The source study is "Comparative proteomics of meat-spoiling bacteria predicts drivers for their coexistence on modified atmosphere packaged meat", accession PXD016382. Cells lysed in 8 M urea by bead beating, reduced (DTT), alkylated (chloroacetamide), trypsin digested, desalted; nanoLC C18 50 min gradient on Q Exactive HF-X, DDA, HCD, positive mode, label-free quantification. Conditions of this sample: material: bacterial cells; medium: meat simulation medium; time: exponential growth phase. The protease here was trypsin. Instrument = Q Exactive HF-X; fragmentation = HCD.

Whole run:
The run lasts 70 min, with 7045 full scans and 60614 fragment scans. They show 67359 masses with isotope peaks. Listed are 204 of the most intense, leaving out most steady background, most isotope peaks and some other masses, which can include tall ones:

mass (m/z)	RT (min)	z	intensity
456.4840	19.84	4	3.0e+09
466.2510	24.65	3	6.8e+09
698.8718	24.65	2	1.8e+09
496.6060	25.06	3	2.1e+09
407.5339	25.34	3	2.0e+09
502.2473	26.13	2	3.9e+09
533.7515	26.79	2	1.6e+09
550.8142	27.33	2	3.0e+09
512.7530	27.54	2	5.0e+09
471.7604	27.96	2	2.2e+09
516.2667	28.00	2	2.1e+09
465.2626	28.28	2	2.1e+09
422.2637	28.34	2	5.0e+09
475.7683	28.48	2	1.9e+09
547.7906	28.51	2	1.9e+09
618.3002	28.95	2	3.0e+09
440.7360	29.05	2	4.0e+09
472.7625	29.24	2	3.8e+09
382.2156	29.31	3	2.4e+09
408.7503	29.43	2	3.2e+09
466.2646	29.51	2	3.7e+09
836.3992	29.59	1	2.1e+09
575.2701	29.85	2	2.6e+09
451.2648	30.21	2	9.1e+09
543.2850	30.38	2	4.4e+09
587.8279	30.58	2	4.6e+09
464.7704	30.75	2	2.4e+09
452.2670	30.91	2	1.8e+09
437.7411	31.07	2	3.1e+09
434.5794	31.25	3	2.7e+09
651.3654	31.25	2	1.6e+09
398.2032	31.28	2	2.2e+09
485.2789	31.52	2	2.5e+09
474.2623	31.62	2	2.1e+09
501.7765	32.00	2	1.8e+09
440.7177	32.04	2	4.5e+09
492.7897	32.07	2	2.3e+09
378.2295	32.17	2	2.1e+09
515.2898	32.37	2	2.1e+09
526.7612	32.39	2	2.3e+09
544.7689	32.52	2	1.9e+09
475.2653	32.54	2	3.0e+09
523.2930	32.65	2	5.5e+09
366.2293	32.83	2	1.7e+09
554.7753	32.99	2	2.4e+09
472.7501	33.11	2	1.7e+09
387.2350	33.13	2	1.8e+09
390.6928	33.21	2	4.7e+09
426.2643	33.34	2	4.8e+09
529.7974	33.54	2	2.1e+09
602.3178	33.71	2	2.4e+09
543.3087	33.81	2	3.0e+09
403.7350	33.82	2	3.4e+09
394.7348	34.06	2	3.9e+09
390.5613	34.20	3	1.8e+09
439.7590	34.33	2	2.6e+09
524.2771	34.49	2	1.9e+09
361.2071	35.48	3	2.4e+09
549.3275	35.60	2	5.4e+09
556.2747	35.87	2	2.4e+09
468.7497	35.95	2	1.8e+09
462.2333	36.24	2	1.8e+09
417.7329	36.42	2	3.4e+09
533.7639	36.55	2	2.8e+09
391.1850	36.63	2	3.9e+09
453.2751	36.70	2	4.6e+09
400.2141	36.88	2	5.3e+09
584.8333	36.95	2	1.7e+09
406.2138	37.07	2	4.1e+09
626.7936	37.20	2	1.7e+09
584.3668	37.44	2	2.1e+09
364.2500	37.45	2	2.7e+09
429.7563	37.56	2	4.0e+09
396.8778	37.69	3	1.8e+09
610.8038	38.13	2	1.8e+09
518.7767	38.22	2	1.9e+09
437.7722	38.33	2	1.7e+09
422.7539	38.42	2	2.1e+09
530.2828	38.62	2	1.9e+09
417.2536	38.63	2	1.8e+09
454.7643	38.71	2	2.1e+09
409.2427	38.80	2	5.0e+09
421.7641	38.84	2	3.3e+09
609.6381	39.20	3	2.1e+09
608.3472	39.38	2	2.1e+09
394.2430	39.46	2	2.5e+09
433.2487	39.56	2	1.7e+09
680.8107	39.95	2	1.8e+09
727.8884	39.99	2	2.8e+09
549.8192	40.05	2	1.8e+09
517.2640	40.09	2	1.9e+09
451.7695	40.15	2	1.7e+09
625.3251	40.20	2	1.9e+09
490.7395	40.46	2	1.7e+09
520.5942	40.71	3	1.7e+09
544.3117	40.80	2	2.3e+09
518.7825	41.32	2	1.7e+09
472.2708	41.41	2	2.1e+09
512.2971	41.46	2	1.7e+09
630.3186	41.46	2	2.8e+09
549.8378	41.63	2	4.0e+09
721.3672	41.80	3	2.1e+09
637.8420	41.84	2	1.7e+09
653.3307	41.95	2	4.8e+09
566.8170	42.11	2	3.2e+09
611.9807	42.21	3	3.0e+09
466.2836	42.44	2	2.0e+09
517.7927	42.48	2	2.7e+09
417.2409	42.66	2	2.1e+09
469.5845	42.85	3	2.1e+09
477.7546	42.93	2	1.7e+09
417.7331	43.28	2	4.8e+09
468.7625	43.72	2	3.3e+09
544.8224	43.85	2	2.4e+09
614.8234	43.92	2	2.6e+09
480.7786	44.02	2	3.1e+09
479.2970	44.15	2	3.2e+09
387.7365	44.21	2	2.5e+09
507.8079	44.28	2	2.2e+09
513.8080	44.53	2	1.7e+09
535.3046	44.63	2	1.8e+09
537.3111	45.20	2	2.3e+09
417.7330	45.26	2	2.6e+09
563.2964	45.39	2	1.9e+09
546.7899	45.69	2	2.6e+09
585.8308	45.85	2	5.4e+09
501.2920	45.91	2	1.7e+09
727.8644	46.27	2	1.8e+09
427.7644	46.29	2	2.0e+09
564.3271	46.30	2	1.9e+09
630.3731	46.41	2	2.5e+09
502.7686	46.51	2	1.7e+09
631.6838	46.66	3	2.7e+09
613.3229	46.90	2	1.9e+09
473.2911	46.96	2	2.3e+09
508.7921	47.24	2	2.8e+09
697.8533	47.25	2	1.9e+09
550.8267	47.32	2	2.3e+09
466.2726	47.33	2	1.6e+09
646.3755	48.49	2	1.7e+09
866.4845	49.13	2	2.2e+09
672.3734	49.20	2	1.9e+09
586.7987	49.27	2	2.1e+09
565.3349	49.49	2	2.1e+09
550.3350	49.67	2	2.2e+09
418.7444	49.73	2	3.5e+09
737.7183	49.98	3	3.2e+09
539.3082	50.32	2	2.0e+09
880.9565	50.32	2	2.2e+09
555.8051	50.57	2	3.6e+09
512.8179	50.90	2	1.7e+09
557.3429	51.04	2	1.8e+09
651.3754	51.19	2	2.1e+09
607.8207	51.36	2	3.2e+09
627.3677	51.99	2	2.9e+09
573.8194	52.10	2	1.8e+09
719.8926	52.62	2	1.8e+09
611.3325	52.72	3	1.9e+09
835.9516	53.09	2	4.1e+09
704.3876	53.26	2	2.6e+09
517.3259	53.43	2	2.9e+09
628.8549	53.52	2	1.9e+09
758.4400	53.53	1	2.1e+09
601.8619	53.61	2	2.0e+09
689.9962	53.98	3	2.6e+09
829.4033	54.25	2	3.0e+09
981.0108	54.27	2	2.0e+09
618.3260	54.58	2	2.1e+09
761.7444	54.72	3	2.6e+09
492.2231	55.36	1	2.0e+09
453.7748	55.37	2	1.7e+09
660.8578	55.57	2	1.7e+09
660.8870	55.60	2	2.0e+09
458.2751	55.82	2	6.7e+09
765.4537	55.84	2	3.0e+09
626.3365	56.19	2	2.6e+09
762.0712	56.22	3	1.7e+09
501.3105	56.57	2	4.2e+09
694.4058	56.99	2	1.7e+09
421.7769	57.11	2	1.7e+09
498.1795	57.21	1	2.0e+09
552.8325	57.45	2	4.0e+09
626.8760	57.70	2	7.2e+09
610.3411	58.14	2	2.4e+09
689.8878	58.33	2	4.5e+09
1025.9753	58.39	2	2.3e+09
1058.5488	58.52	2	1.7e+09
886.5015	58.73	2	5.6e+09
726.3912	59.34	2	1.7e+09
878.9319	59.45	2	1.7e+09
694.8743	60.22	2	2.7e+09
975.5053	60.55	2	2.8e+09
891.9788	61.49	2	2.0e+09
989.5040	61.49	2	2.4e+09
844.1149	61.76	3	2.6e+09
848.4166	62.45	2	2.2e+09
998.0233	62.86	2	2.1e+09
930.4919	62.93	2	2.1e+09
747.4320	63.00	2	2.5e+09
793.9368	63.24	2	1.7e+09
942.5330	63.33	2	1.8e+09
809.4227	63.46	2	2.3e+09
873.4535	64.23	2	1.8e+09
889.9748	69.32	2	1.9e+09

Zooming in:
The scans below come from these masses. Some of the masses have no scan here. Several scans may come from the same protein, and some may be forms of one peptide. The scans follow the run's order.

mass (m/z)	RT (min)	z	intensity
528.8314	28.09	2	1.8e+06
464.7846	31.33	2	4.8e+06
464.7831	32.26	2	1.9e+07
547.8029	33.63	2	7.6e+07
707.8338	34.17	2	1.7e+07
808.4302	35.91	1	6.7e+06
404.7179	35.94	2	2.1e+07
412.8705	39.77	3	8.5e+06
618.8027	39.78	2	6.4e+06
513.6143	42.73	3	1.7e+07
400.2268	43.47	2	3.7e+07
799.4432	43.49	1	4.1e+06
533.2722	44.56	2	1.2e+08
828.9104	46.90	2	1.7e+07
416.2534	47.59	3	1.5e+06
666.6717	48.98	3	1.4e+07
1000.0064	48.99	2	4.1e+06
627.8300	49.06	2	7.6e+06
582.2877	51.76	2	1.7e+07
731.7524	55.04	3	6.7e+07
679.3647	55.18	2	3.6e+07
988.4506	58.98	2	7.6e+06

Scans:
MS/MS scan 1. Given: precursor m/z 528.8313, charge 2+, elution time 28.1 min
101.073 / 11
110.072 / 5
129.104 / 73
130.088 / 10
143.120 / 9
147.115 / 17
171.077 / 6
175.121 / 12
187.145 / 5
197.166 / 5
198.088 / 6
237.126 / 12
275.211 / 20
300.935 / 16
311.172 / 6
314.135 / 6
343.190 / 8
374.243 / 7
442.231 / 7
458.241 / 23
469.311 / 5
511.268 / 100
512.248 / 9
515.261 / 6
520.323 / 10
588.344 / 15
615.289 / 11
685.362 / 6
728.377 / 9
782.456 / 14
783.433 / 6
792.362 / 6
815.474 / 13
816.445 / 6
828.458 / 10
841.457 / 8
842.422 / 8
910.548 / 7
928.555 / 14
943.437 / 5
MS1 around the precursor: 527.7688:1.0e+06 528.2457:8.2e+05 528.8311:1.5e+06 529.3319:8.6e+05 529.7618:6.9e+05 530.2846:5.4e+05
Peak annotations: 147.12 -> y1, 275.21 -> y2, 588.34 -> y5, 815.47 -> y7, 928.56 -> y8, 782.46 -> b7, 910.55 -> b8, 129.10 -> y1-18, 130.09 -> y1-17, 520.32 -> precursor-17^2+
Match: KLNLPTDKK
Confidence: near certain, 99%
Also possible: -
From: CDP-glycerol:poly(Glycerophosphate) glycerophosphotransferase (C122C_1347, A0ABM9V7V1)

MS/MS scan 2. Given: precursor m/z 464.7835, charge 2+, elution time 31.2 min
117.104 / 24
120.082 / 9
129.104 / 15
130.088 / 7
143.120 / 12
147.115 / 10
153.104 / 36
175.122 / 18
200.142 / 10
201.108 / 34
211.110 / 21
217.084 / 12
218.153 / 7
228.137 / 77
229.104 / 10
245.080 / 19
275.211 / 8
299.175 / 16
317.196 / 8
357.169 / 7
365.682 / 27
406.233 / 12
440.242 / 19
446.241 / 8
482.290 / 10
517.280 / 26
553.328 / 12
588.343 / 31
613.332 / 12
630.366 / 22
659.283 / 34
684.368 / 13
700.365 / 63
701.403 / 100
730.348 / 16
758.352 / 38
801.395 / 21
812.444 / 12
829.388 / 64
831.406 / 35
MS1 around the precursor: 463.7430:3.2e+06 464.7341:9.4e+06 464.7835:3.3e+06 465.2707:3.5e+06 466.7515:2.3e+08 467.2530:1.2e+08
Relative to scan 1, this peptide measures about 128.10 Da lighter. Shared peaks include that scan's y1, y2 and y5.
Peak annotations: 147.12 -> y1, 275.21 -> y2, 588.34 -> y5, 228.14 -> b2, 129.10 -> y1-18, 130.09 -> y1-17, 211.11 -> b2-17, 200.14 -> a2
Match: LNLPTDKK
Confidence: very likely, 95%
Also possible: -
From: CDP-glycerol:poly(Glycerophosphate) glycerophosphotransferase (C122C_1347, A0ABM9V7V1)

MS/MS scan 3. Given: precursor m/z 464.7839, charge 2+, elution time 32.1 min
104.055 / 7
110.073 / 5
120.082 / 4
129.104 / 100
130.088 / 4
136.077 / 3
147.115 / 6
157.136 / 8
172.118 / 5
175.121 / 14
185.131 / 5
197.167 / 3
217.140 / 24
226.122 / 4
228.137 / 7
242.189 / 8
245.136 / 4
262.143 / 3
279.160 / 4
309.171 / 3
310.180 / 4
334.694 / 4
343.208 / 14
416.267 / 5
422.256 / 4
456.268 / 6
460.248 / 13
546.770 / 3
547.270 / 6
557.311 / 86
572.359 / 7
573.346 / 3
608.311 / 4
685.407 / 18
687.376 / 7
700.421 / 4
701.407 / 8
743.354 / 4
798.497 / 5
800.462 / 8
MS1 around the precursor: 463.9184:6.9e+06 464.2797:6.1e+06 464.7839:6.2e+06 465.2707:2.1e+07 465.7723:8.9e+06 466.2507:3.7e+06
Compared with scan 1, this peptide measures about 128.09 Da lighter. Shared peaks include scan 1's y1. Moved by the same mass: that scan's y5 to 460.25 (y4 here), y7 to 687.38 (y6 here), y8 to 800.46 (y7 here).
Peak annotations: 147.12 -> y1, 262.14 -> y2, 460.25 -> y4, 687.38 -> y6, 800.46 -> y7, 242.19 -> b2, 129.10 -> y1-18, 130.09 -> y1-17, 456.27 -> precursor-17^2+
Match: KLNLPTDK
Confidence: very likely, 90%
Also possible: -
From: CDP-glycerol:poly(Glycerophosphate) glycerophosphotransferase (C122C_1347, A0ABM9V7V1)

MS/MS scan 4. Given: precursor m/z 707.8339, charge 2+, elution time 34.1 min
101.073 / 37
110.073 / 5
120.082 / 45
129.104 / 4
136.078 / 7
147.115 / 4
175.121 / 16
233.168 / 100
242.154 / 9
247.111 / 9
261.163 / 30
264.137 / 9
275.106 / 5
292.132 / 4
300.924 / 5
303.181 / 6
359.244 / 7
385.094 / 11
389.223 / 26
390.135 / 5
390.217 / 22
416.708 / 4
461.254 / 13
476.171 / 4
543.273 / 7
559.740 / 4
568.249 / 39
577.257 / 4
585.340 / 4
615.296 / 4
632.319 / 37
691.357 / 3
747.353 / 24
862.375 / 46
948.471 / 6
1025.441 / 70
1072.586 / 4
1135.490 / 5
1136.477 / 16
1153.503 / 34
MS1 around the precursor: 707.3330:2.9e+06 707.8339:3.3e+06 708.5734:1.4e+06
Peak annotations: 175.12 -> y1, 303.18 -> y2, 390.22 -> y3, 461.25 -> y4, 632.32 -> y6, 747.35 -> y7, 862.38 -> y8, 1025.44 -> y9, 1153.50 -> y10, 577.26 -> y10^2+, 261.16 -> b2, 389.22 -> b3, 615.30 -> y6-17, 1135.49 -> y10-18, 1136.48 -> y10-17, 568.25 -> y10-18^2+, 233.17 -> a2, 242.15 -> int. IQ, 264.14 -> int. QY-28, 292.13 -> int. QY, 101.07 -> imm Q, 120.08 -> imm F, 136.08 -> imm Y
Match: FIQYDDGNASQR picked at isotope +1
Confidence: near certain, 99%
Also possible: -
From: CDP-glycerol:poly(Glycerophosphate) glycerophosphotransferase (C122C_1347, A0ABM9V7V1)

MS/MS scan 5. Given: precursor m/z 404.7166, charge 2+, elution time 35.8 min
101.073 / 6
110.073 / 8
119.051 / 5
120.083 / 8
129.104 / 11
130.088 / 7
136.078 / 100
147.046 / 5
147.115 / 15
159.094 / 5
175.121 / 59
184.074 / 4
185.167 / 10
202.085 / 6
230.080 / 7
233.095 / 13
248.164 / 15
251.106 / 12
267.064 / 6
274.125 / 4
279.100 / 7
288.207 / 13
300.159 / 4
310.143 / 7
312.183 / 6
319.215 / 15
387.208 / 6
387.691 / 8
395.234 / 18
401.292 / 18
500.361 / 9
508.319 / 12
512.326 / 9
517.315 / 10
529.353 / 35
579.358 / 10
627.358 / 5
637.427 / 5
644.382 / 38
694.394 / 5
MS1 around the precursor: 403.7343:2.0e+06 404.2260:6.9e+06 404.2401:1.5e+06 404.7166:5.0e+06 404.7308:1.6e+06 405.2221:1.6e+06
Peak annotations: 147.12 -> y1, 248.16 -> y2, 395.23 -> y3, 508.32 -> y4, 579.36 -> y5, 230.08 -> b2, 129.10 -> y1-18, 130.09 -> y1-17, 202.09 -> a2, 120.08 -> imm F
Match: NDALFTK
Confidence: very likely, 90%
Also possible: -
From: CDP-glycerol:poly(Glycerophosphate) glycerophosphotransferase (C122C_1347, A0ABM9V7V1)

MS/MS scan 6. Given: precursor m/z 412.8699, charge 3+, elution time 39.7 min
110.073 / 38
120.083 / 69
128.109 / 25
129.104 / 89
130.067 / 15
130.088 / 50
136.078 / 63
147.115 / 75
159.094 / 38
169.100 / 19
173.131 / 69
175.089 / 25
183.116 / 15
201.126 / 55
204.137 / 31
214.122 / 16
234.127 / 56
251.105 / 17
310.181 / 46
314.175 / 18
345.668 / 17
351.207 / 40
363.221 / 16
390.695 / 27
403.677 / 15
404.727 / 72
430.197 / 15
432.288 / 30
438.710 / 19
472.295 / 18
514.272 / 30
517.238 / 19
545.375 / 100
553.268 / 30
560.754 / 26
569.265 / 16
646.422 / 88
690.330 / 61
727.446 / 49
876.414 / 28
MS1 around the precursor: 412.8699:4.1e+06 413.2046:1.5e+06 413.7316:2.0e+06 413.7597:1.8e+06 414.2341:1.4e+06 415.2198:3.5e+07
Peak annotations: 147.12 -> y1, 310.18 -> y2, 553.27 -> y4, 690.33 -> y5, 345.67 -> y5^2+, 876.41 -> y6, 438.71 -> y6^2+, 569.27 -> y8^2+, 214.12 -> b2, 129.10 -> y1-18, 130.09 -> y1-17, 430.20 -> y6-17^2+, 560.75 -> y8-17^2+, 110.07 -> imm H, 120.08 -> imm F, 136.08 -> imm Y, 159.09 -> imm W
Match: VNFWHNEYK
Confidence: near certain, 99%
Also possible: -
From: CDP-glycerol:poly(Glycerophosphate) glycerophosphotransferase (C122C_1347, A0ABM9V7V1)

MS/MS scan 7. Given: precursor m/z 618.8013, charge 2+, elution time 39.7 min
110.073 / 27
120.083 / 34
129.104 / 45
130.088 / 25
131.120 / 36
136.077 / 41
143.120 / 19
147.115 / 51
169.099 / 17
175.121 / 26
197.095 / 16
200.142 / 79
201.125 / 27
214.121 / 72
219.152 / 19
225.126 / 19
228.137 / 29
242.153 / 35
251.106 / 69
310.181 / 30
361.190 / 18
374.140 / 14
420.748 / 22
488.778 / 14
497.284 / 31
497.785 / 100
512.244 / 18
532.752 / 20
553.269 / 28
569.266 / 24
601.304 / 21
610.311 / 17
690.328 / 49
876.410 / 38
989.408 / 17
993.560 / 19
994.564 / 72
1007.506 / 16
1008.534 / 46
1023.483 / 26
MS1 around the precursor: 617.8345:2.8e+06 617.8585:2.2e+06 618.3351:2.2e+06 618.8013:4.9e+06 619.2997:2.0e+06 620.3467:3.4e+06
Same neutral mass as scan 6, in a different charge state and at about the same time. Recurring here: that scan's b2, y1, y2, y4, y5, y6 and y8^2+.
Peak annotations: 147.12 -> y1, 310.18 -> y2, 553.27 -> y4, 690.33 -> y5, 876.41 -> y6, 1023.48 -> y7, 512.24 -> y7^2+, 569.27 -> y8^2+, 214.12 -> b2, 361.19 -> b3, 129.10 -> y1-18, 130.09 -> y1-17, 197.10 -> b2-17, 110.07 -> imm H, 120.08 -> imm F, 136.08 -> imm Y
Match: VNFWHNEYK
Confidence: near certain, 99%
Also possible: -
From: CDP-glycerol:poly(Glycerophosphate) glycerophosphotransferase (C122C_1347, A0ABM9V7V1)

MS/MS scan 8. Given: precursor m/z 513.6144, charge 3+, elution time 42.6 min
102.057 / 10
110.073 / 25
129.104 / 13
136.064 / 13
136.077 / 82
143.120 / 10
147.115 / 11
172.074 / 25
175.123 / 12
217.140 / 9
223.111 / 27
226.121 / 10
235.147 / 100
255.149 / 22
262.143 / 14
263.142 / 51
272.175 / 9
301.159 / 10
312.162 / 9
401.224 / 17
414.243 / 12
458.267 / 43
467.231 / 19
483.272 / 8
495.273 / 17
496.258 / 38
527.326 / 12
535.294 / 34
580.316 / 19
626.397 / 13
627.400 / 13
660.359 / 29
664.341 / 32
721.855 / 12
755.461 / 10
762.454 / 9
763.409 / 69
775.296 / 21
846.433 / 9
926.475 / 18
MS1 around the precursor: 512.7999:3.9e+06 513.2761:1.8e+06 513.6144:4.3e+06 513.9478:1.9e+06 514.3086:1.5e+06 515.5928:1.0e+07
Peak annotations: 147.12 -> y1, 262.14 -> y2, 458.27 -> y4, 660.36 -> y6, 846.43 -> y8, 467.23 -> b4, 580.32 -> b5, 129.10 -> y1-18, 102.06 -> imm E, 110.07 -> imm H
Match: SIHELLGETTPVDK
Confidence: near certain, 99%
Also possible: -
From: CDP-glycerol:poly(Glycerophosphate) glycerophosphotransferase (C122C_1347, A0ABM9V7V1)
Probably co-isolated: VYVEGPFSK/2 at m/z 513.27, with 263.14 -> b2, 535.29 -> y5, 664.34 -> y6, 763.41 -> y7, 926.48 -> y8

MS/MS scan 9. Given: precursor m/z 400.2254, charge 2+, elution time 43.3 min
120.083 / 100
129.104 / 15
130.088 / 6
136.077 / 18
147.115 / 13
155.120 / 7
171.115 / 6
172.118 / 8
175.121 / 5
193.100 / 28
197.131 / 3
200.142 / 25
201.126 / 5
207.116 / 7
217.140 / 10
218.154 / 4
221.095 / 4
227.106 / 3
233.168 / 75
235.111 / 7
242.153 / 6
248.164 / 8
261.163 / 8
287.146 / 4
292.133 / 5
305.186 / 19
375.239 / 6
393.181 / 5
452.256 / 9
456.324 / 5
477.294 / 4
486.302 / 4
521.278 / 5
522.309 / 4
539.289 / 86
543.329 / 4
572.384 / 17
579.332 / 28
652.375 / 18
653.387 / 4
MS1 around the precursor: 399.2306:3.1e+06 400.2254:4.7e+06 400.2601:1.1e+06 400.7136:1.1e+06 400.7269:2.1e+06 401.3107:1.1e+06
Peak annotations: 147.12 -> y1, 248.16 -> y2, 305.19 -> y3, 452.26 -> y4, 539.29 -> y5, 652.38 -> y6, 261.16 -> b2, 129.10 -> y1-18, 130.09 -> y1-17, 521.28 -> y5-18, 233.17 -> a2, 201.13 -> int. IS, 207.12 -> int. SF-28, 235.11 -> int. SF, 292.13 -> int. SFG, 393.18 -> int. SFGT, 120.08 -> imm F
Match: FISFGTK
Confidence: near certain, 99%
Also possible: -
From: CDP-glycerol:poly(Glycerophosphate) glycerophosphotransferase (C122C_1347, A0ABM9V7V1)

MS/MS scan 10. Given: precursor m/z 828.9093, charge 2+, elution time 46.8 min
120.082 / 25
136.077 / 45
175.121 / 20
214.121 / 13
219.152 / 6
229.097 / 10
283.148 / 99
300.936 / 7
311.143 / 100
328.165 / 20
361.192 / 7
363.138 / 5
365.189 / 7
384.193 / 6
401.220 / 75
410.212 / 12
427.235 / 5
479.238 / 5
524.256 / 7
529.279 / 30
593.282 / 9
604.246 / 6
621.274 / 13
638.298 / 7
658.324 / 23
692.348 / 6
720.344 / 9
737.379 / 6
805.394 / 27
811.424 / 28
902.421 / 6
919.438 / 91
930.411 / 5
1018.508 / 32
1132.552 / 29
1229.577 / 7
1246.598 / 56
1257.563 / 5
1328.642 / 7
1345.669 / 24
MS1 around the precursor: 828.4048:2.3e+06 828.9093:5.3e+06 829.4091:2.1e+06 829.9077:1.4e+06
Peak annotations: 175.12 -> y1, 401.22 -> y3, 529.28 -> y4, 658.32 -> y5, 805.39 -> y6, 919.44 -> y7, 1018.51 -> y8, 1132.55 -> y9, 1246.60 -> y10, 1345.67 -> y11, 311.14 -> b2, 410.21 -> b3, 524.26 -> b4, 638.30 -> b5, 384.19 -> y3-17, 1229.58 -> y10-17, 1328.64 -> y11-17, 621.27 -> b5-17, 720.34 -> b6-17, 283.15 -> a2, 214.12 -> int. VN, 229.10 -> int. NN, 328.17 -> int. VNN, 361.19 -> int. FVN, 427.24 -> int. VNNV, 120.08 -> imm F, 136.08 -> imm Y
Match: YFVNNVNFEQPER picked at isotope +1
Confidence: near certain, 99%
Also possible: -
From: CDP-glycerol:poly(Glycerophosphate) glycerophosphotransferase (C122C_1347, A0ABM9V7V1)

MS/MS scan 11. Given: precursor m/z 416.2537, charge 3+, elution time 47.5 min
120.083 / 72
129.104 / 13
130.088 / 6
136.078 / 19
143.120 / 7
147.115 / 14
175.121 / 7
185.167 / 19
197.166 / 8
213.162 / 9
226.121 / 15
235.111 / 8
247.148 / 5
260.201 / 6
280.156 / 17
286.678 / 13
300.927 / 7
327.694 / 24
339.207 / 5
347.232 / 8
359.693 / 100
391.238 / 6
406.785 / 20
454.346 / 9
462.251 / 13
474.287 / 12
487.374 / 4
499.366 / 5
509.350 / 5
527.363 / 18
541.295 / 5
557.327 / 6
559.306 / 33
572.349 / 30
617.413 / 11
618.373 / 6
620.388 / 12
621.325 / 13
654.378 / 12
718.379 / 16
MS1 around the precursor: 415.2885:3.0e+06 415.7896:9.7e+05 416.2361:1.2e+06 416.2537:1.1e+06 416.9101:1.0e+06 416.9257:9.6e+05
Peak annotations: 175.12 -> y1, 462.25 -> y3, 559.31 -> y4, 280.16 -> y4^2+, 454.35 -> b4, 617.41 -> b5, 541.30 -> y4-18, 136.08 -> imm Y
Match: KIVLYAPTWR
Confidence: likely, 80%
Also possible: KLVLYAPTWR (long shot, 20%)
Mass alone cannot separate the I and L versions.
From: CDP-glycerol:poly(Glycerophosphate) glycerophosphotransferase (C122C_1347, A0ABM9V7V1)

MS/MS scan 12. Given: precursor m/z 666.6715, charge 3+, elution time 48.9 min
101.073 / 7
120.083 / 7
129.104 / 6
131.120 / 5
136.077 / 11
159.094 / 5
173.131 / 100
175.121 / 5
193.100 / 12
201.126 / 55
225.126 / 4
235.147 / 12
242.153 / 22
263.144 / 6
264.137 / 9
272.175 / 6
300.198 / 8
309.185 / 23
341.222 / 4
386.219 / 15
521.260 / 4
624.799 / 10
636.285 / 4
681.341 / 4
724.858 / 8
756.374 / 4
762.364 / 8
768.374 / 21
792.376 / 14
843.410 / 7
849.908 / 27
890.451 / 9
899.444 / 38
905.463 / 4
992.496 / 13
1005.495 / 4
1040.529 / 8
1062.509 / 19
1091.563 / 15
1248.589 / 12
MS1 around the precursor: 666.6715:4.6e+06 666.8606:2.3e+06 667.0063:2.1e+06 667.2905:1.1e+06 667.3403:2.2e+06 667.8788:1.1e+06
Peak annotations: 175.12 -> y1, 272.18 -> y2, 386.22 -> y3, 762.36 -> y6, 890.45 -> y7, 1005.50 -> y8, 1062.51 -> y9, 1248.59 -> y10, 624.80 -> y10^2+, 681.34 -> y11^2+, 724.86 -> y12^2+, 768.37 -> y13^2+, 849.91 -> y14^2+, 899.44 -> y15^2+, 201.13 -> b2, 300.20 -> b3, 173.13 -> a2, 235.15 -> int. VY-28, 263.14 -> int. VY, 120.08 -> imm F, 136.08 -> imm Y, 159.09 -> imm W
Match: TVVYSSLWGDKFNDNPR
Confidence: near certain, 99%
Also possible: -
From: CDP-glycerol:poly(Glycerophosphate) glycerophosphotransferase (C122C_1347, A0ABM9V7V1)

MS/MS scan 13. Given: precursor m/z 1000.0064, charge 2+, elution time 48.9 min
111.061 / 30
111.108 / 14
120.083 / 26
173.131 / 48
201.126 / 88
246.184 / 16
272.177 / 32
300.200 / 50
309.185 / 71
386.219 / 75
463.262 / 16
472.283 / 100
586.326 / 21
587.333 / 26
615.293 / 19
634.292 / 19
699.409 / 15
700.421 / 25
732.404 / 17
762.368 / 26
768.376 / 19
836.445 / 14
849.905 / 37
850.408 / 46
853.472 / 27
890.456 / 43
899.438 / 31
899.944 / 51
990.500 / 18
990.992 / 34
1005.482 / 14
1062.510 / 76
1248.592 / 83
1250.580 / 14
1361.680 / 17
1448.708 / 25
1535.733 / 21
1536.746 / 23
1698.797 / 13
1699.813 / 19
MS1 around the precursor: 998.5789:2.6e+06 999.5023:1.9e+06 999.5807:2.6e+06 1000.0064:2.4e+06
Peak annotations: 272.18 -> y2, 386.22 -> y3, 615.29 -> y5, 762.37 -> y6, 890.46 -> y7, 1005.48 -> y8, 1062.51 -> y9, 1248.59 -> y10, 1361.68 -> y11, 1448.71 -> y12, 1535.73 -> y13, 768.38 -> y13^2+, 1698.80 -> y14, 849.91 -> y14^2+, 899.44 -> y15^2+, 201.13 -> b2, 300.20 -> b3, 463.26 -> b4, 732.40 -> b7-18, 173.13 -> a2, 990.50 -> precursor-18^2+, 990.99 -> precursor-17^2+, 120.08 -> imm F, 850.41 -> y14^2+ 13C, 899.94 -> y15^2+ 13C, 1536.75 -> y13 13C, 1699.81 -> y14 13C
Match: TVVYSSLWGDKFNDNPR picked at isotope +1
Confidence: near certain, 99%
Also possible: -
From: CDP-glycerol:poly(Glycerophosphate) glycerophosphotransferase (C122C_1347, A0ABM9V7V1)

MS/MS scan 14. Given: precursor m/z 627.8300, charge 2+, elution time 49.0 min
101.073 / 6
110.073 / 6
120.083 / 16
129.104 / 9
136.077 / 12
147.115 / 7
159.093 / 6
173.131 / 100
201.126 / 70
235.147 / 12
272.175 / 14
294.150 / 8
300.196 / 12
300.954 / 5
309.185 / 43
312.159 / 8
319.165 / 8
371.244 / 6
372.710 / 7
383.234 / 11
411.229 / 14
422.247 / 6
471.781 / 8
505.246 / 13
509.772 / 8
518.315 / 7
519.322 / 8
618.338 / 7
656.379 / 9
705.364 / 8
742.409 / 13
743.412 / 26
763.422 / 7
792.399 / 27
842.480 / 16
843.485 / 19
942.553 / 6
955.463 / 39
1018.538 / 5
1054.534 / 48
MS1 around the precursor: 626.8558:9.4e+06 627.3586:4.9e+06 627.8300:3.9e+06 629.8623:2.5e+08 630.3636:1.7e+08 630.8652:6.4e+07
Against scan 12, this peptide measures about 743.35 Da lighter. Shared peaks include scan 12's b2 and b3. Moved by the same mass: scan 12's y9 to 319.17 (y3 here), y10 to 505.25 (y4 here).
Peak annotations: 147.12 -> y1, 319.17 -> y3, 505.25 -> y4, 618.34 -> y5, 705.36 -> y6, 792.40 -> y7, 955.46 -> y8, 1054.53 -> y9, 201.13 -> b2, 300.20 -> b3, 129.10 -> y1-18, 173.13 -> a2, 136.08 -> imm Y, 159.09 -> imm W
Match: TVVYSSLWGDK
Confidence: near certain, 99%
Also possible: -
From: CDP-glycerol:poly(Glycerophosphate) glycerophosphotransferase (C122C_1347, A0ABM9V7V1)

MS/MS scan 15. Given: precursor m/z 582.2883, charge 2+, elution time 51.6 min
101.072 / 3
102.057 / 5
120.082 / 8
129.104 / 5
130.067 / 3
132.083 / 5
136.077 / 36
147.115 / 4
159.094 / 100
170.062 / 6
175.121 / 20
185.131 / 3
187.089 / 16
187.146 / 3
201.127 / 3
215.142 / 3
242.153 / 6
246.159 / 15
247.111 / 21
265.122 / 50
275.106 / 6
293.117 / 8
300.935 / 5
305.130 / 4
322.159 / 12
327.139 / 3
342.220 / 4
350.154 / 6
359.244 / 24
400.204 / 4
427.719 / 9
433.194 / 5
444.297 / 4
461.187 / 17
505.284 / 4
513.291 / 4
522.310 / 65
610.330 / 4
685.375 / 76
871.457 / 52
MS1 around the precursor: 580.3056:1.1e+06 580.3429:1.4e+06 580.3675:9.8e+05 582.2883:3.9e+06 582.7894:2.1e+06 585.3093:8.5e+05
Peak annotations: 175.12 -> y1, 246.16 -> y2, 359.24 -> y3, 522.31 -> y4, 685.38 -> y5, 871.46 -> y6, 293.12 -> b2, 342.22 -> y3-17, 505.28 -> y4-17, 427.72 -> y6-17^2+, 275.11 -> b2-18, 461.19 -> b3-18, 102.06 -> a1, 265.12 -> a2, 185.13 -> int. LA, 322.16 -> int. YW-28, 327.14 -> int. YY, 350.15 -> int. YW, 136.08 -> imm Y, 159.09 -> imm W
Match: EYWYYLAR
Confidence: near certain, 99%
Also possible: -
From: CDP-glycerol:poly(Glycerophosphate) glycerophosphotransferase (C122C_1347, A0ABM9V7V1)

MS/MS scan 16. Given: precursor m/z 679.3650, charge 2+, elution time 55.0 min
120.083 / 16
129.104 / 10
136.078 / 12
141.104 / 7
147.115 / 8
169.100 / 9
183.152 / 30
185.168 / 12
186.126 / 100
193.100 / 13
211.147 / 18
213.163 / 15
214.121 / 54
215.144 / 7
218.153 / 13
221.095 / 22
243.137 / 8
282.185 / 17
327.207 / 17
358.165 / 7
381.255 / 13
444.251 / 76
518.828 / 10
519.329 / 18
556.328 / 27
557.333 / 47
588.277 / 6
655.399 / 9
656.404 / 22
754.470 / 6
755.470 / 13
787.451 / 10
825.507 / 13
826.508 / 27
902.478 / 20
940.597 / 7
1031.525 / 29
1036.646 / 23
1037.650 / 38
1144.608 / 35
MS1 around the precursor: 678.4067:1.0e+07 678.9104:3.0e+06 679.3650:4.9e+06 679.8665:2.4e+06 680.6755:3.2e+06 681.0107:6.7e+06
Peak annotations: 147.12 -> y1, 218.15 -> y2, 444.25 -> y4, 557.33 -> y5, 656.40 -> y6, 787.45 -> y7, 902.48 -> y8, 1031.53 -> y9, 1144.61 -> y10, 214.12 -> b2, 327.21 -> b3, 129.10 -> y1-18, 186.13 -> a2, 183.15 -> int. LP-28, 185.17 -> int. VL-28, 211.15 -> int. LP, 213.16 -> int. VL, 215.14 -> int. LE-28, 243.14 -> int. LE, 358.17 -> int. LED
Match: NVLEDMVLPEAK
Confidence: near certain, 99%
Also possible: -
From: CDP-glycerol:poly(Glycerophosphate) glycerophosphotransferase (C122C_1347, A0ABM9V7V1)
Probably co-isolated: GYVPIAVVPGLNR/2 at m/z 677.91, with 221.10 -> b2, 556.33 -> y5, 655.40 -> y6, 754.47 -> y7, 825.51 -> y8

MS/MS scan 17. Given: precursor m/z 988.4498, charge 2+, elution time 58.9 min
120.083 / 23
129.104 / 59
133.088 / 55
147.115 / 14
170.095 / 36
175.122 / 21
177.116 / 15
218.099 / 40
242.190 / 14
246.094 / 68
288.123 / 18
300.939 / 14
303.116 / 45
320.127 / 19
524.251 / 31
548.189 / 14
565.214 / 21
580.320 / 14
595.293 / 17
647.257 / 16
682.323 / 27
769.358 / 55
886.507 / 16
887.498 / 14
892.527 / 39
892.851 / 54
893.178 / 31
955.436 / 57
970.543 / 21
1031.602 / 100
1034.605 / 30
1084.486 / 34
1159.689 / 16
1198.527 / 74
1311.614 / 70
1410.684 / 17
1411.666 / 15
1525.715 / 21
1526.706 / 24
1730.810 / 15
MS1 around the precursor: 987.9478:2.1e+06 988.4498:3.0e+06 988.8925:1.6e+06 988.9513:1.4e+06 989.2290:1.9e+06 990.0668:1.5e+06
Peak annotations: 175.12 -> y1, 524.25 -> y4, 595.29 -> y5, 682.32 -> y6, 769.36 -> y7, 955.44 -> y8, 1084.49 -> y9, 1198.53 -> y10, 1311.61 -> y11, 1410.68 -> y12, 1525.72 -> y13, 246.09 -> b2, 303.12 -> b3, 565.21 -> b5, 548.19 -> b5-17, 647.26 -> b6-17, 218.10 -> a2, 320.13 -> int. GFD, 120.08 -> imm F, 1526.71 -> y13 13C
Match: NMGFDVLNEWSSAGYER picked at isotope +1
Confidence: near certain, 99%
Also possible: -
From: CDP-glycerol:poly(Glycerophosphate) glycerophosphotransferase (C122C_1347, A0ABM9V7V1)

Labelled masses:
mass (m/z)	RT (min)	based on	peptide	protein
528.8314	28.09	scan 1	KLNLPTDKK	CDP-glycerol:poly(Glycerophosphate) glycerophosphotransferase (A0ABM9V7V1)
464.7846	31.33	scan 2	LNLPTDKK	CDP-glycerol:poly(Glycerophosphate) glycerophosphotransferase (A0ABM9V7V1)
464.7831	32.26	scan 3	KLNLPTDK	CDP-glycerol:poly(Glycerophosphate) glycerophosphotransferase (A0ABM9V7V1)
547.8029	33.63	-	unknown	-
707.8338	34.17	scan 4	FIQYDDGNASQR picked at isotope +1	CDP-glycerol:poly(Glycerophosphate) glycerophosphotransferase (A0ABM9V7V1)
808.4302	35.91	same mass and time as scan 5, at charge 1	NDALFTK	CDP-glycerol:poly(Glycerophosphate) glycerophosphotransferase (A0ABM9V7V1)
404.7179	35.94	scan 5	NDALFTK	CDP-glycerol:poly(Glycerophosphate) glycerophosphotransferase (A0ABM9V7V1)
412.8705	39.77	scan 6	VNFWHNEYK	CDP-glycerol:poly(Glycerophosphate) glycerophosphotransferase (A0ABM9V7V1)
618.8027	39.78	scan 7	VNFWHNEYK	CDP-glycerol:poly(Glycerophosphate) glycerophosphotransferase (A0ABM9V7V1)
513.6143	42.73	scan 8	SIHELLGETTPVDK	CDP-glycerol:poly(Glycerophosphate) glycerophosphotransferase (A0ABM9V7V1)
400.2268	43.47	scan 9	FISFGTK	CDP-glycerol:poly(Glycerophosphate) glycerophosphotransferase (A0ABM9V7V1)
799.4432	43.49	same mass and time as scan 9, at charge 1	FISFGTK	CDP-glycerol:poly(Glycerophosphate) glycerophosphotransferase (A0ABM9V7V1)
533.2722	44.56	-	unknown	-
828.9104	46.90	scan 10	YFVNNVNFEQPER picked at isotope +1	CDP-glycerol:poly(Glycerophosphate) glycerophosphotransferase (A0ABM9V7V1)
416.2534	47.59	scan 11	KIVLYAPTWR (I or L uncertain)	CDP-glycerol:poly(Glycerophosphate) glycerophosphotransferase (A0ABM9V7V1)
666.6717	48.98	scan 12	TVVYSSLWGDKFNDNPR	CDP-glycerol:poly(Glycerophosphate) glycerophosphotransferase (A0ABM9V7V1)
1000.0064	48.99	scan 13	TVVYSSLWGDKFNDNPR picked at isotope +1	CDP-glycerol:poly(Glycerophosphate) glycerophosphotransferase (A0ABM9V7V1)
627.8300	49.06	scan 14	TVVYSSLWGDK	CDP-glycerol:poly(Glycerophosphate) glycerophosphotransferase (A0ABM9V7V1)
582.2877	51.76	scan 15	EYWYYLAR	CDP-glycerol:poly(Glycerophosphate) glycerophosphotransferase (A0ABM9V7V1)
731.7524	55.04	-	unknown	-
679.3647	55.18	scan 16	NVLEDMVLPEAK	CDP-glycerol:poly(Glycerophosphate) glycerophosphotransferase (A0ABM9V7V1)
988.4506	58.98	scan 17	NMGFDVLNEWSSAGYER picked at isotope +1	CDP-glycerol:poly(Glycerophosphate) glycerophosphotransferase (A0ABM9V7V1)

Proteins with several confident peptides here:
- Scans 1, 2, 3, 4, 5, 6, 7, 8, 9, 10, 11, 12, 13, 14, 15, 16 and 17: 15 peptides of CDP-glycerol:poly(Glycerophosphate) glycerophosphotransferase (C122C_1347, A0ABM9V7V1). These scans cover residues 766-779, 813-821, 832-848, 869-895, 898-910, 929-945, 985-991, 1003-1020 and 1160-1171 of its 1182 residues.